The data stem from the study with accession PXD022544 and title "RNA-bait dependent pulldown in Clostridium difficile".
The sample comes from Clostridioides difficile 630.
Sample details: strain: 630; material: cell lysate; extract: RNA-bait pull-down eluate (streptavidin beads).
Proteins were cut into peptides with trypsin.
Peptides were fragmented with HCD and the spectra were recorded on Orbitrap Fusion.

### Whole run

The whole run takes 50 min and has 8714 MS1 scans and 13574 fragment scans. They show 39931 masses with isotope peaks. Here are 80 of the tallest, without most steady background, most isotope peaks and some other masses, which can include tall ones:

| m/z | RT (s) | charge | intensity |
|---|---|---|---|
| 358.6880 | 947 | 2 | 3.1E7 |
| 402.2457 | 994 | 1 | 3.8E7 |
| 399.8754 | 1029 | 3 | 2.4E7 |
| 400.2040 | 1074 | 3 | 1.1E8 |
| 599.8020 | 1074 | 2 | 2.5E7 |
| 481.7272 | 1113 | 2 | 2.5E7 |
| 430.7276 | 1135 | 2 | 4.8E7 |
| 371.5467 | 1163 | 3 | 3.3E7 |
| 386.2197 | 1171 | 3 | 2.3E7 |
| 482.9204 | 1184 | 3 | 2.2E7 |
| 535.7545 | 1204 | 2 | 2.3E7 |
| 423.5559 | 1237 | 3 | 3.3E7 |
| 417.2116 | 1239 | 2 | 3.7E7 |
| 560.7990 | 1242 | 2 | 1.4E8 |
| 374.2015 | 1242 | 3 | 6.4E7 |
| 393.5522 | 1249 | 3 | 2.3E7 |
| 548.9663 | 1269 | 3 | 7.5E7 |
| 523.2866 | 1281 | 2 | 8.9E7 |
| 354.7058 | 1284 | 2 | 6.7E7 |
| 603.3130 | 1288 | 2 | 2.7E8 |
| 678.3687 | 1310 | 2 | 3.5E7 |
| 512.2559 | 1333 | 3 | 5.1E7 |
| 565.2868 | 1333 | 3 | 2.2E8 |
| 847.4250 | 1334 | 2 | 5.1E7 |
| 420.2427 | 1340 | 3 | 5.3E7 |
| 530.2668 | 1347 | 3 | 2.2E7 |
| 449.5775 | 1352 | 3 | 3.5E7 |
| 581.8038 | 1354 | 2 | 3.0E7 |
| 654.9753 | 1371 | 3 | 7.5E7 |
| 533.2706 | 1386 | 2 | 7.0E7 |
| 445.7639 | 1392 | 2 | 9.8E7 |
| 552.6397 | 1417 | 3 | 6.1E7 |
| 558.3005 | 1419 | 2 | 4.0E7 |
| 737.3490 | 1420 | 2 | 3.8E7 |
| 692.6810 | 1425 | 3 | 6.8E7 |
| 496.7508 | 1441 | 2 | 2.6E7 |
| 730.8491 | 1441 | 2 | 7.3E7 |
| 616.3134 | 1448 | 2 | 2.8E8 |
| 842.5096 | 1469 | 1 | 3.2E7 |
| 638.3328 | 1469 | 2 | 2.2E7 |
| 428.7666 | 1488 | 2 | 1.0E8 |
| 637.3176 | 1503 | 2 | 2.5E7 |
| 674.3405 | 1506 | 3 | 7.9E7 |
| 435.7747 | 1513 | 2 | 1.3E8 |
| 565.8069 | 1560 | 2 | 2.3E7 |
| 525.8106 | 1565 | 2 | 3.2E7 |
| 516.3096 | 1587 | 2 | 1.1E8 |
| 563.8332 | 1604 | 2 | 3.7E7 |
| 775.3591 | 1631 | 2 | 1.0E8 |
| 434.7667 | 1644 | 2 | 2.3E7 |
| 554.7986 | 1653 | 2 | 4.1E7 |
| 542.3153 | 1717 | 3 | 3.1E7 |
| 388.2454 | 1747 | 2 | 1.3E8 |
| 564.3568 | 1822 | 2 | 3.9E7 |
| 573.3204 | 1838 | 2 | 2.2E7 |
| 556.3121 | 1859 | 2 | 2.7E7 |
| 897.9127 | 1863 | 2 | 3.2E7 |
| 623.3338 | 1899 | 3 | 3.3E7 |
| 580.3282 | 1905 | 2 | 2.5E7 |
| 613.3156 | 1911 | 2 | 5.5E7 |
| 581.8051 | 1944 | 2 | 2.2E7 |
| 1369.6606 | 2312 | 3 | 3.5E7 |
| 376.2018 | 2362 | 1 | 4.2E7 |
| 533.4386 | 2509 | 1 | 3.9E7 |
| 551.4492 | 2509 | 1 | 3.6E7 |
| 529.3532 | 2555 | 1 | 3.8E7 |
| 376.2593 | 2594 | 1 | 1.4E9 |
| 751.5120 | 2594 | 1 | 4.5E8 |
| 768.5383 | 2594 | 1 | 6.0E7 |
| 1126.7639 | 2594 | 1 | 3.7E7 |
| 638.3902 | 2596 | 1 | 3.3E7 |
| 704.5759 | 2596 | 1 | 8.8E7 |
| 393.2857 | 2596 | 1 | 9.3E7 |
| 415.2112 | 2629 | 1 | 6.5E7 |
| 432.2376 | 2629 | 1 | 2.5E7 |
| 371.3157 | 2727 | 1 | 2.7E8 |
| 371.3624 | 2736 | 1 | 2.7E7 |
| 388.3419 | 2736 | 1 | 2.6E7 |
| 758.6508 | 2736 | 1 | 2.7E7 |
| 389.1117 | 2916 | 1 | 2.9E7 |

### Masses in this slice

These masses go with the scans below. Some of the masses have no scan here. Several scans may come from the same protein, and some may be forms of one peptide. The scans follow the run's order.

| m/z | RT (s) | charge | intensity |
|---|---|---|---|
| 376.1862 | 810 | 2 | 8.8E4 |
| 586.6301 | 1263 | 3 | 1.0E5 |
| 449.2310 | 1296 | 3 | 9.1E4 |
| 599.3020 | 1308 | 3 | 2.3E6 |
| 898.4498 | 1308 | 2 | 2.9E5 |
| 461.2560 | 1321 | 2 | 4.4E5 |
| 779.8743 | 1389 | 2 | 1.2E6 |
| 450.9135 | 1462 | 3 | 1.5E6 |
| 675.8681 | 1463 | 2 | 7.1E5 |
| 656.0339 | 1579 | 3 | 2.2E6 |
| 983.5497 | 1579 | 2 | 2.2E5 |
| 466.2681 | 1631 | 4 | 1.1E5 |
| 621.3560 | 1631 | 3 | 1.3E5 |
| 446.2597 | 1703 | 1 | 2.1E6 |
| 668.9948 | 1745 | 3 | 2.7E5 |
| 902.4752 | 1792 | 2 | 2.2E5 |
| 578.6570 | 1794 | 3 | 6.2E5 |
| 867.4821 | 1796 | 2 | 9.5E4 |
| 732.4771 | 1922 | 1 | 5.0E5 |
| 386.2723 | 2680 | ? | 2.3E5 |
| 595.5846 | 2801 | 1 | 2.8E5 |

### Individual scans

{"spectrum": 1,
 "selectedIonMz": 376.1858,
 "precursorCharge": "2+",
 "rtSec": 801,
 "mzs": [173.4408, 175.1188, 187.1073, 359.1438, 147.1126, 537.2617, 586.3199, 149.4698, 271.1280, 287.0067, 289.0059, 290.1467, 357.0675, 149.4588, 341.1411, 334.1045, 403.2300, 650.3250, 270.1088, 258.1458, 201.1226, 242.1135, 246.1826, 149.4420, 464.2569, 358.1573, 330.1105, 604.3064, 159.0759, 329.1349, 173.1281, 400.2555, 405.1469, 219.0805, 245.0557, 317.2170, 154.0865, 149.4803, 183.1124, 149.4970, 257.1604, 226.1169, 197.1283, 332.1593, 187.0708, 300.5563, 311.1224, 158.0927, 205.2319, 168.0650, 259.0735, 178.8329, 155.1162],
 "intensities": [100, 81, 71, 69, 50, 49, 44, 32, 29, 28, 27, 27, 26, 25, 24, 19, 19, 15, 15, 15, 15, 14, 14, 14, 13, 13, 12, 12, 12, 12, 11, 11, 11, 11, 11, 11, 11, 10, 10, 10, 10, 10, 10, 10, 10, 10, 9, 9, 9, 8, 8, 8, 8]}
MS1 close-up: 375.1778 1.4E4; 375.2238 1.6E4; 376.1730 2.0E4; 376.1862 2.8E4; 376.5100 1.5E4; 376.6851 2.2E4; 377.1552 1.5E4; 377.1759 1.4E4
Candidates:
  TGEM[Oxidation]AVK (prob. 90%)
Ion assignments:
147.11	y1+
159.08	b2+
246.18	y2+
270.11	b3-H2O+
317.22	y3+
400.26	y4-CH4SO+
464.26	y4+
586.32	y6-CH4SO+
650.33	y6+

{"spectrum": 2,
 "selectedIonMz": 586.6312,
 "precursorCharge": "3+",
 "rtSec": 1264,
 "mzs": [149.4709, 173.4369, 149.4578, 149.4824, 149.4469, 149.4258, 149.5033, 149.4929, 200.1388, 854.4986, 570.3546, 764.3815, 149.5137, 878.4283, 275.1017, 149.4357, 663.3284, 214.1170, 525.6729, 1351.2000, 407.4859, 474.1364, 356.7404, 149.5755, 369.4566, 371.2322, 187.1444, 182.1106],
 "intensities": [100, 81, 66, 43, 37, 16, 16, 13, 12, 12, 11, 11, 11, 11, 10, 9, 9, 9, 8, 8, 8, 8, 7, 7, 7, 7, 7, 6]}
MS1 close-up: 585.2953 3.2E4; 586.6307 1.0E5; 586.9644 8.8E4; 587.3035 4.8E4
Candidates:
  AKTIGVM[Oxidation]YNTSEVNSK (prob. 90%)
Ion assignments:
200.14	b2+
570.35	b6+
663.33	y6+
764.38	y7+
878.43	y8+

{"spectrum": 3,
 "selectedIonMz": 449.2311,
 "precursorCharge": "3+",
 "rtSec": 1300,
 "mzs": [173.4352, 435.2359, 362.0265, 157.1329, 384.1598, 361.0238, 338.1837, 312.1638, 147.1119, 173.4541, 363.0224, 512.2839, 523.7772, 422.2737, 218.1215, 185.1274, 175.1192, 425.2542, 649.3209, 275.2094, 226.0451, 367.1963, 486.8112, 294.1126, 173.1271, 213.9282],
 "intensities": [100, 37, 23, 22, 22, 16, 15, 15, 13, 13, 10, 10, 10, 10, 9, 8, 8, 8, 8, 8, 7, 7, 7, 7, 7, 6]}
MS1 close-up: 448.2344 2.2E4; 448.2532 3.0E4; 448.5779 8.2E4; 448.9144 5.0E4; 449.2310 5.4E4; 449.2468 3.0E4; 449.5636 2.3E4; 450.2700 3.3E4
Candidates: unidentified

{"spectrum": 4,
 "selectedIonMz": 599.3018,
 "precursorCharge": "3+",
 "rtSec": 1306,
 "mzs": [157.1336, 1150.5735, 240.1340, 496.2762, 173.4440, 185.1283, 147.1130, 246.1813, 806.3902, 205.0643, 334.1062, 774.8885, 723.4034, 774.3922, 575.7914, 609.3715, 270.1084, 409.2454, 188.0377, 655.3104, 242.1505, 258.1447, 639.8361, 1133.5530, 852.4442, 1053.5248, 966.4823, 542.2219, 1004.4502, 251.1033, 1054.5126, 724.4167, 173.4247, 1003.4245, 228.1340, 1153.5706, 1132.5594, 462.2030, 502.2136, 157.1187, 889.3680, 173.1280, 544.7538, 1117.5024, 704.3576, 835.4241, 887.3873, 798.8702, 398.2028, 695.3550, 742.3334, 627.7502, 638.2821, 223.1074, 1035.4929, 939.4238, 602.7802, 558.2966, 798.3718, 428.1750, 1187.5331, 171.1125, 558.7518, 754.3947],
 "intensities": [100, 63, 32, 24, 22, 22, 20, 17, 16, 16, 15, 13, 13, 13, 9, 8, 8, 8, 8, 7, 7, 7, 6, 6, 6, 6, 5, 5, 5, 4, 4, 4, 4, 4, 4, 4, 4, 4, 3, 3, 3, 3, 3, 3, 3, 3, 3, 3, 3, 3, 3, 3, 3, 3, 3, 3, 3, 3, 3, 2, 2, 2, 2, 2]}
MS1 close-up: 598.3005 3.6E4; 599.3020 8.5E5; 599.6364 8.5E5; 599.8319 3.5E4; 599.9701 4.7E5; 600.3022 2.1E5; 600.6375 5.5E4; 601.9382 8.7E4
Candidates:
  ALGM[Oxidation]EKPSNENISYVK (prob. 99%)
Ion assignments:
147.11	y1+
157.13	a2+
171.11	LG internal
185.13	b2+
205.06	GM[Oxidation] internal
223.11	SY-CO internal
228.13	NI internal
240.13	EK-H2O internal
242.15	b3+
246.18	y2+
251.10	SY internal
258.14	EK internal
334.11	GM[Oxidation]E internal
409.25	y3+
428.18	PSNE internal
462.20	GM[Oxidation]EK internal
496.28	y4+
542.22	PSNEN internal
575.79	y10++
639.84	y11++
695.36	y12-H2O++
704.36	y12++
723.40	y6+
774.39	y14-CH4SO++
774.89	y14-CH4SO++ 13C
806.39	y14++
835.42	y7-NH3+
852.44	y7+
966.48	y8+
1053.52	y9+
1132.56	y10-H2O+
1133.55	y10-NH3+
1150.57	y10+
1187.53	b11+

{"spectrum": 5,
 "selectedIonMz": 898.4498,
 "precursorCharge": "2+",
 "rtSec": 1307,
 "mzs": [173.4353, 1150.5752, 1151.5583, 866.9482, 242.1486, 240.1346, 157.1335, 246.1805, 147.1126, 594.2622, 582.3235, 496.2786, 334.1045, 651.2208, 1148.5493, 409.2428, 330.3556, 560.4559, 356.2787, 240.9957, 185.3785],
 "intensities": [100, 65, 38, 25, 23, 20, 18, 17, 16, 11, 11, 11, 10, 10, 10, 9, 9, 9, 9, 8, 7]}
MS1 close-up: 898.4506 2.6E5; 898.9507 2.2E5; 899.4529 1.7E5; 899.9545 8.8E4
The same neutral mass as scan 4, in a different charge state and at about the same time. Recurring here: that scan's b3+, y1+, y2+, y3+, y4+ and y10+.
Candidates:
  ALGM[Oxidation]EKPSNENISYVK (prob. 90%)
Ion assignments:
147.11	y1+
157.13	a2+
242.15	b3+
246.18	y2+
334.10	GM[Oxidation]E internal
409.24	y3+
496.28	y4+
582.32	b6-CH4SO+
594.26	b11++
1150.58	y10+

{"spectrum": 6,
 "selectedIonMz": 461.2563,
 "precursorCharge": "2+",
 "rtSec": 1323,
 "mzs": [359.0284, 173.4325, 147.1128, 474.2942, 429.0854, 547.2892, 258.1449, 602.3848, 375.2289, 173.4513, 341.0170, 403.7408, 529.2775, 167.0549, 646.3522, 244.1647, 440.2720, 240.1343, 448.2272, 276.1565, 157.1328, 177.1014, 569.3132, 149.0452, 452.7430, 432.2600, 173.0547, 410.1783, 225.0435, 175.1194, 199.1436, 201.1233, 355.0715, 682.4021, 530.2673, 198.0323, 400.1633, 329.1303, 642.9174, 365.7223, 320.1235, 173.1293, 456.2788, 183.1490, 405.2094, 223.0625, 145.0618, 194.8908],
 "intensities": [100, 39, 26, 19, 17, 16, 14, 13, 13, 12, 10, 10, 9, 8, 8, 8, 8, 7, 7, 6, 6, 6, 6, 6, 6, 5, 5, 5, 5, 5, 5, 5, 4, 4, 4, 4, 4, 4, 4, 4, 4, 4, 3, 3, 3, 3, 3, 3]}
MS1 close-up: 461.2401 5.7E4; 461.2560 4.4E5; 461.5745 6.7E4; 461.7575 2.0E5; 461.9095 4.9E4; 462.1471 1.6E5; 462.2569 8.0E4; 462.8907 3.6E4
Candidates:
  N[Deamidated]GFKVVEK (prob. 99%)
Ion assignments:
145.06	a2+
147.11	y1+
173.05	b2+
258.14	y2-H2O+
276.16	y2+
320.12	b3+
375.23	y3+
403.74	y7++
432.26	GFKV internal
448.23	b4+
452.74	prec-NH3++
456.28	y4-H2O+
474.29	y4+
529.28	b5-H2O+
530.27	b5-NH3+
547.29	b5+
602.38	y5+
646.35	b6+

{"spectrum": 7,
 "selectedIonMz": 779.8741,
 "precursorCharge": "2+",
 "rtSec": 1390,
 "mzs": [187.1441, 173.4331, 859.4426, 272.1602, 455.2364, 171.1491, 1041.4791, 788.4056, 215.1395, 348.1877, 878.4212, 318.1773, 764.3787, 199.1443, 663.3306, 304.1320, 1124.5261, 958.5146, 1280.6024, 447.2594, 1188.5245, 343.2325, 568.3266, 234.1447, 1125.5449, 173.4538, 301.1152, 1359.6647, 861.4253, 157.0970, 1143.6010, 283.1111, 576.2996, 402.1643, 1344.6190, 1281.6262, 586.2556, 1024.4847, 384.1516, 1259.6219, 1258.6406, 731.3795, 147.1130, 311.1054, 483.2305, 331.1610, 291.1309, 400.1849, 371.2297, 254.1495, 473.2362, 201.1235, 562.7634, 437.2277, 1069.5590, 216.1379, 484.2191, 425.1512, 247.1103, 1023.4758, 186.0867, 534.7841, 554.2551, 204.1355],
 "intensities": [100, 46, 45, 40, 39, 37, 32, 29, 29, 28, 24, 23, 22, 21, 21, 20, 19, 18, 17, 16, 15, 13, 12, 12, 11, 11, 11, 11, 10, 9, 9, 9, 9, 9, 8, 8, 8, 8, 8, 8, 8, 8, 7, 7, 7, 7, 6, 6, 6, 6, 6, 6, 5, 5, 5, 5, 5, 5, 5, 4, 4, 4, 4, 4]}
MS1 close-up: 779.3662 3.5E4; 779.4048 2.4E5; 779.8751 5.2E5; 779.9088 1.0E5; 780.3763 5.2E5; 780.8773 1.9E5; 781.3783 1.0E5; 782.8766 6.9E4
Relative to scan 2, the neutral mass is about 199.14 Da lighter. Recurring here: scan 2's y6+, y7+ and y8+.
Candidates:
  TIGVM[Oxidation]YNTSEVNSK (prob. 99%)
Ion assignments:
147.11	y1+
157.10	GV internal
187.14	a2+
215.14	b2+
234.14	y2+
247.11	VM[Oxidation] internal
254.15	b3-H2O+
272.16	b3+
283.11	M[Oxidation]Y-CO internal
304.13	GVM[Oxidation] internal
311.11	M[Oxidation]Y internal
331.16	y3-NH3+
343.23	a4+
348.19	y3+
371.23	b4+
425.15	M[Oxidation]YN internal
447.26	y4+
576.30	y5+
586.26	y10-NH3++
663.33	y6+
764.38	y7+
878.42	y8+
1023.48	y9-H2O+
1041.48	y9+
1124.53	y10-CH4SO+
1188.52	y10+
1344.62	y12+

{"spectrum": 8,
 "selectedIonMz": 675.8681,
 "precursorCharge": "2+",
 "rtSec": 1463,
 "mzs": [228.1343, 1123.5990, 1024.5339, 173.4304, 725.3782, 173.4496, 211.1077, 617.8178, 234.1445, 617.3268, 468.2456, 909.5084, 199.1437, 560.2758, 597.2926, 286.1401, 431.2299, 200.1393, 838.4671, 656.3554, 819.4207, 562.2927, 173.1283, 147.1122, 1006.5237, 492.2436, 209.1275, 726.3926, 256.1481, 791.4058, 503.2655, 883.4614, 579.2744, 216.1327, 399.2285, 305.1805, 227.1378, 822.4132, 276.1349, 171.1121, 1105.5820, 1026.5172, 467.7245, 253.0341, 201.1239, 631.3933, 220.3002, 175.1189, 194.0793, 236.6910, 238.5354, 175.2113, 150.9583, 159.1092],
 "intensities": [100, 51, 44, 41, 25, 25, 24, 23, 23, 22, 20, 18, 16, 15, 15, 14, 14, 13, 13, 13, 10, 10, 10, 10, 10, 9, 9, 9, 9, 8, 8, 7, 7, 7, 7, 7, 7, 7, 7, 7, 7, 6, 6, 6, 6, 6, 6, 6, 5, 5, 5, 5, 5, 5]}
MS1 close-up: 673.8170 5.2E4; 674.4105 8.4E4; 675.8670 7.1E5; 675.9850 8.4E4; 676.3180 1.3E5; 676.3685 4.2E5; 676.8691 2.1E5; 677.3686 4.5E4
Candidates:
  VQVDALKEYASK (prob. 99%)
Ion assignments:
147.11	y1+
200.14	a2+
211.11	b2-NH3+
216.13	y2-H2O+
228.13	b2+
234.14	y2+
286.14	VDA internal
305.18	y3+
468.25	y4+
492.24	KEYA internal
562.29	y10++
579.27	y5-H2O+
597.29	y5+
617.33	y11-H2O++
617.82	y11-NH3++
725.38	y6+
838.47	y7+
909.51	y8+
1006.52	y9-H2O+
1024.53	y9+
1105.58	y10-H2O+
1123.60	y10+

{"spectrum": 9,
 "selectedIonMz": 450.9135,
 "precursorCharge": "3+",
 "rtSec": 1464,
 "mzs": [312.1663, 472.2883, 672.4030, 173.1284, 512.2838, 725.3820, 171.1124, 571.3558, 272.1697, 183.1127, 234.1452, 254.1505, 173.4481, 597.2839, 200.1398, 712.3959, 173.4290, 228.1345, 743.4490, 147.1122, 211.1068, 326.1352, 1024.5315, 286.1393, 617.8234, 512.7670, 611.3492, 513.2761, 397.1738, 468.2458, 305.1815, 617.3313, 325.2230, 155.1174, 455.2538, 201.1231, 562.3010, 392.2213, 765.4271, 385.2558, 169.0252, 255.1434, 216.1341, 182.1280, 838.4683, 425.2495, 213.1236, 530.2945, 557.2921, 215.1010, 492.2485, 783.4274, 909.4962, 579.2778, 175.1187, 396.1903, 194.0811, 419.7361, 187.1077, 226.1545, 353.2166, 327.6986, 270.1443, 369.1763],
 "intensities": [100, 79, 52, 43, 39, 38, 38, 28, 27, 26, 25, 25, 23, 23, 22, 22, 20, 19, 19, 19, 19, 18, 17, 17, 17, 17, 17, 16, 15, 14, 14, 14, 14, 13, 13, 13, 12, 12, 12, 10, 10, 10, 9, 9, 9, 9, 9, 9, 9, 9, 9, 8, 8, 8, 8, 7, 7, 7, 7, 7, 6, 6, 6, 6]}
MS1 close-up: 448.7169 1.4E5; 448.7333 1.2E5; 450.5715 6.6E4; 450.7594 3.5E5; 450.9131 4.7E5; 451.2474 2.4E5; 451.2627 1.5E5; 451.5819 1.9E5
The same neutral mass as scan 8, in a different charge state and at about the same time. The peaks in common include scan 8's y3+, y4+, y5+, y6+, y7+, y8+, y9+ and y10++.
Candidates:
  VQVDALKEYASK (prob. 99%)
Ion assignments:
147.11	y1+
200.14	a2+
211.11	b2-NH3+
216.13	y2-H2O+
228.13	b2+
234.15	y2+
286.14	VDA internal
305.18	y3+
419.74	y7++
455.25	y8++
468.25	y4+
512.77	y9++
562.30	y10++
579.28	y5-H2O+
597.28	y5+
617.33	y11-H2O++
617.82	y11-NH3++
725.38	y6+
838.47	y7+
909.50	y8+
1024.53	y9+

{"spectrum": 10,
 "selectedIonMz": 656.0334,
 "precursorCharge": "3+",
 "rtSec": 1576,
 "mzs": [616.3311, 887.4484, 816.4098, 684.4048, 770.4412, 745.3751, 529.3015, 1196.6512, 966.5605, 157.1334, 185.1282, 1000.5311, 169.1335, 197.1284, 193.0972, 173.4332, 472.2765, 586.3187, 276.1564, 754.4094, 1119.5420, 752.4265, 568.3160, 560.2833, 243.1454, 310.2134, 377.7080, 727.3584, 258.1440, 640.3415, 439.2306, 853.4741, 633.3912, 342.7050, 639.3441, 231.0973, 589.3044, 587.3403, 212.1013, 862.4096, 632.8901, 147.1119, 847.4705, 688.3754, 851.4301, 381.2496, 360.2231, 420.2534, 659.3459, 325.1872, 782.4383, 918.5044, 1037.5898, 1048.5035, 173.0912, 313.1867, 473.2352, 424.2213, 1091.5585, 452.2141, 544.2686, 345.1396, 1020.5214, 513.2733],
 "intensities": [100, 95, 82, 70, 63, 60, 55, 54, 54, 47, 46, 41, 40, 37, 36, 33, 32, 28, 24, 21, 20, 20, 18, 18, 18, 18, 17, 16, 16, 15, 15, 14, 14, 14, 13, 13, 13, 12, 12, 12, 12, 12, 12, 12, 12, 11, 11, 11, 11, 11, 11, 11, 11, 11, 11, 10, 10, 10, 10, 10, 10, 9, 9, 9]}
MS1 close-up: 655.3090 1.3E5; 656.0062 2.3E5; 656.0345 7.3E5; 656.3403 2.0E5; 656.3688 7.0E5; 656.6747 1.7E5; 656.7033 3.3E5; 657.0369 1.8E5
Candidates:
  IATENKIPVIAAESGPVEK (prob. 99%)
Ion assignments:
147.11	y1+
157.13	a2+
169.13	PV-CO internal
173.09	AT internal
185.13	b2+
197.13	PV internal
231.10	TE internal
243.15	NK internal
258.14	y2-H2O+
276.16	y2+
310.21	IPV internal
345.14	TEN internal
381.25	PVIA internal
472.28	y4+
473.24	TENK internal
529.30	y5+
616.33	y6+
639.34	b6-H2O+
727.36	y7-H2O+
745.38	y7+
752.43	b7-H2O+
770.44	b7+
816.41	y8+
887.45	y9+
966.56	b9+
1000.53	y10+
1196.65	y12+
Probable second peptide in the scan: GYEQIRNSVAYPNLNVK (3+, m/z 655.68): y3+ 360.22, y6+ 684.40, y7+ 847.47, y8+ 918.50

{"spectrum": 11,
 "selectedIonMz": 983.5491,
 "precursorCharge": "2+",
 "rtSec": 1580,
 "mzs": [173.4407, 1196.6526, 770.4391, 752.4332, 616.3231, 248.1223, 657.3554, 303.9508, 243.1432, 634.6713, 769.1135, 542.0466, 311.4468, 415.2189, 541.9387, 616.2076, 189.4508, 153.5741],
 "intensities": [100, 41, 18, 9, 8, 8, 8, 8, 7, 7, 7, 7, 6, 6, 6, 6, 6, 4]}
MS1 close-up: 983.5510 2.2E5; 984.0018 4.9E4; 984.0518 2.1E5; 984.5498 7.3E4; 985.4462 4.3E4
The same neutral mass as scan 10, at another charge and at about the same time. Recurring here: scan 10's b7+, y6+ and y12+.
Candidates:
  IATENKIPVIAAESGPVEK (prob. 60%)
  other (prob. 40%)
Ion assignments:
415.22	b4+
616.32	y6+
657.36	b6+
752.43	b7-H2O+
770.44	b7+
1196.65	y12+

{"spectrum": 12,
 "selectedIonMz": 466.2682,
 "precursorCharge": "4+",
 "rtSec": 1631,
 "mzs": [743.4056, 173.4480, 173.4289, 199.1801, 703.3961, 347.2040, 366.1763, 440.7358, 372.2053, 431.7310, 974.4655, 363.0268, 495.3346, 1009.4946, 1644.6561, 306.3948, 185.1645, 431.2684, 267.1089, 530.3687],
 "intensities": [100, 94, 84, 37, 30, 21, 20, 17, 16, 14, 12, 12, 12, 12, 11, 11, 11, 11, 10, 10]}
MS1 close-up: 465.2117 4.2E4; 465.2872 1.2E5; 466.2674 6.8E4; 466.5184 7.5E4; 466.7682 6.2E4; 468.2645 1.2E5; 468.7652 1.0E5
Candidates:
  KIGITQLVEHPALDATR (prob. 90%)
Ion assignments:
347.20	y3+
366.18	VEH internal
372.21	y7++
431.73	y8-H2O++
440.74	y8++
495.33	b5-H2O+
743.41	y7+

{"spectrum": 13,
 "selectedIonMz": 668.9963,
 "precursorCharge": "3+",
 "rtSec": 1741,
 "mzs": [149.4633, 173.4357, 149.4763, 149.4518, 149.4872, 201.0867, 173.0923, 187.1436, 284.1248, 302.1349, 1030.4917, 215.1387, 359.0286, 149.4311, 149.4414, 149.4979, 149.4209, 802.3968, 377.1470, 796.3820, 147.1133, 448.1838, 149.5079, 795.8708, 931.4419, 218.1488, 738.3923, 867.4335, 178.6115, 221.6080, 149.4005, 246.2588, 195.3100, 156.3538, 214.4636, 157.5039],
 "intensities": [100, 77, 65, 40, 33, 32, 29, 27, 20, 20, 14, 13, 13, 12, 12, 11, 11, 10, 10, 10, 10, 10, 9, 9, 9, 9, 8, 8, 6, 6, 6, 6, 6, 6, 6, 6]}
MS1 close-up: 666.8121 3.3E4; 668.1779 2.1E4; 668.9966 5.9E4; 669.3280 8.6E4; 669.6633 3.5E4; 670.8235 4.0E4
Candidates:
  AETIAFNDLVEHGTM[Oxidation]AAAK (prob. 90%)
Ion assignments:
147.11	y1+
173.09	a2+
201.09	b2+
218.15	y2+
284.12	b3-H2O+
302.13	b3+
377.15	FND internal
448.18	AFND internal
738.39	y8-CH4SO+
795.87	y15++
802.40	y8+
867.43	y9-CH4SO+
931.44	y9+
1030.49	y10+

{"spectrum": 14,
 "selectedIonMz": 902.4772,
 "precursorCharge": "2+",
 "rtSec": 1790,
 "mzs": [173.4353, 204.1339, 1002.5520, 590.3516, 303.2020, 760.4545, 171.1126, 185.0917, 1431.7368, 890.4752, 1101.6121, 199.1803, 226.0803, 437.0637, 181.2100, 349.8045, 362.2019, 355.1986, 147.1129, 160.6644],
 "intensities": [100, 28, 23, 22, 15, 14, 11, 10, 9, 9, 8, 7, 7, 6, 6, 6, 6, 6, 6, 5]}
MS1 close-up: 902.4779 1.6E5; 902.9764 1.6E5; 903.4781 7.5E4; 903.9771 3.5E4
Candidates:
  GITTSNEVNQGISSLVGK (prob. 99%)
Ion assignments:
147.11	y1+
171.11	b2+
204.13	y2+
303.20	y3+
355.20	b4-H2O+
590.35	y6+
760.45	y8+
1002.55	y10+
1101.61	y11+
1431.74	y14+

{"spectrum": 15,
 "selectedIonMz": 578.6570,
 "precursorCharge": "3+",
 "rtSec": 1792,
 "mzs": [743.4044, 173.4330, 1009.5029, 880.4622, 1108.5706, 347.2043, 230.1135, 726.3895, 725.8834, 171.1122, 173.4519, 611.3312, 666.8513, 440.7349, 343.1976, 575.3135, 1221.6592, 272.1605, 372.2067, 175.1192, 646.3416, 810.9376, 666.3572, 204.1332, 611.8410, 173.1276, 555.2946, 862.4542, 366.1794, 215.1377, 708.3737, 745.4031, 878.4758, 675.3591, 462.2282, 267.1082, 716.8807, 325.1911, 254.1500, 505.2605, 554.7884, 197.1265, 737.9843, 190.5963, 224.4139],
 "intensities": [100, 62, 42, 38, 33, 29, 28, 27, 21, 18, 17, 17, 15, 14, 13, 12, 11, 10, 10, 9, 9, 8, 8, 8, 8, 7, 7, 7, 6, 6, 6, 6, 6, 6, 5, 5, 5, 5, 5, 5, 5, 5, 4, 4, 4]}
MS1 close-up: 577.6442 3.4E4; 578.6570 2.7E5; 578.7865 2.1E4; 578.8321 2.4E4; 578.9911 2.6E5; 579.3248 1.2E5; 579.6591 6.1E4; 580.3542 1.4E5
Against scan 12, this peptide measures about 128.09 Da lighter. The peaks in common include scan 12's y3+, y7+, y7++ and y8++.
Candidates:
  IGITQLVEHPALDATR (prob. 99%)
Ion assignments:
171.11	b2+
175.12	y1+
197.13	IT-H2O internal
215.14	IT internal
230.11	TQ internal
254.15	GIT-H2O internal
267.11	EH internal
272.16	GIT internal
343.20	ITQ internal
347.20	y3+
366.18	VEH internal
372.21	y7++
440.73	y8++
462.23	y4+
505.26	y9++
554.79	y10++
575.31	y5+
611.33	y11++
666.36	y12-H2O++
666.85	y12-NH3++
675.36	y12++
716.88	y13-H2O++
725.88	y13++
726.39	y13++ 13C
743.40	y7+
810.94	y15++
862.45	y8-H2O+
880.46	y8+
1009.50	y9+
1108.57	y10+
1221.66	y11+

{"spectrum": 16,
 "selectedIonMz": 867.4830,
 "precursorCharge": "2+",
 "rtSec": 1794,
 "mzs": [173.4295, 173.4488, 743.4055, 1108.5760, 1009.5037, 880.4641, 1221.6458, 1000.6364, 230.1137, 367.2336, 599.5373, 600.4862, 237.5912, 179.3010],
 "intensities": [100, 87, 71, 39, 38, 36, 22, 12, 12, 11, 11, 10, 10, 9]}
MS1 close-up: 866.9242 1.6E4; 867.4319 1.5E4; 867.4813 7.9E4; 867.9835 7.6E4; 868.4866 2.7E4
Same neutral mass as scan 15, at another charge and at about the same time. The peaks in common include scan 15's y7+, y8+, y9+ and y10+.
Candidates:
  IGITQLVEHPALDATR (prob. 90%)
Ion assignments:
230.11	TQ internal
367.23	b4-H2O+
743.41	y7+
880.46	y8+
1009.50	y9+
1108.58	y10+

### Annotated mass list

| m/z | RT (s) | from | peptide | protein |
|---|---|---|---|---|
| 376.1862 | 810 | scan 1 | TGEM[Oxidation]AVK | ABC-type transport system, sugar-family extracellular solute-binding protein (Q18A65) |
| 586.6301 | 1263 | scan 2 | AKTIGVM[Oxidation]YNTSEVNSK | ABC-type transport system, sugar-family extracellular solute-binding protein (Q18A65) |
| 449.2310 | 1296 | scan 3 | unknown | - |
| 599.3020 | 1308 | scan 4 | ALGM[Oxidation]EKPSNENISYVK | ABC-type transport system, sugar-family extracellular solute-binding protein (Q18A65) |
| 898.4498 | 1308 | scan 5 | ALGM[Oxidation]EKPSNENISYVK | ABC-type transport system, sugar-family extracellular solute-binding protein (Q18A65) |
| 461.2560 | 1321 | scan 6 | N[Deamidated]GFKVVEK | ABC-type transport system, sugar-family extracellular solute-binding protein (Q18A65) |
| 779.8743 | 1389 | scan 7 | TIGVM[Oxidation]YNTSEVNSK | ABC-type transport system, sugar-family extracellular solute-binding protein (Q18A65) |
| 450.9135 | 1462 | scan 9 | VQVDALKEYASK | ABC-type transport system, sugar-family extracellular solute-binding protein (Q18A65) |
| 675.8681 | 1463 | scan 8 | VQVDALKEYASK | ABC-type transport system, sugar-family extracellular solute-binding protein (Q18A65) |
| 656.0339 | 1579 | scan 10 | IATENKIPVIAAESGPVEK | ABC-type transport system, sugar-family extracellular solute-binding protein (Q18A65) |
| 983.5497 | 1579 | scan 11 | IATENKIPVIAAESGPVEK (uncertain) | ABC-type transport system, sugar-family extracellular solute-binding protein (Q18A65), if the peptide is right |
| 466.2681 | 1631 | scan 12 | KIGITQLVEHPALDATR | ABC-type transport system, sugar-family extracellular solute-binding protein (Q18A65) |
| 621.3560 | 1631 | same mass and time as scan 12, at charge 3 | KIGITQLVEHPALDATR | ABC-type transport system, sugar-family extracellular solute-binding protein (Q18A65) |
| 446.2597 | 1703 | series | likely a PEG-type polymer or detergent, one of a series with steps of C2H4O | - |
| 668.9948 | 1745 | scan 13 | AETIAFNDLVEHGTM[Oxidation]AAAK | ychF |
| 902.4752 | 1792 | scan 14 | GITTSNEVNQGISSLVGK | ABC-type transport system, sugar-family extracellular solute-binding protein (Q18A65) |
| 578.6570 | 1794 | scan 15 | IGITQLVEHPALDATR | ABC-type transport system, sugar-family extracellular solute-binding protein (Q18A65) |
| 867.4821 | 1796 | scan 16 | IGITQLVEHPALDATR | ABC-type transport system, sugar-family extracellular solute-binding protein (Q18A65) |
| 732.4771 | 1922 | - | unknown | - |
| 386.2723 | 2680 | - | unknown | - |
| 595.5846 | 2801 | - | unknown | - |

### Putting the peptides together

- Scans 1, 2, 4, 5, 6, 7, 8, 9, 10, 12, 14, 15 and 16: 10 peptides of ABC-type transport system, sugar-family extracellular solute-binding protein (CD630_08730, Q18A65). These scans cover residues 46-62, 176-229, 251-269, 286-292 and 321-336 of its 340 residues. Scan 11 may belong here too.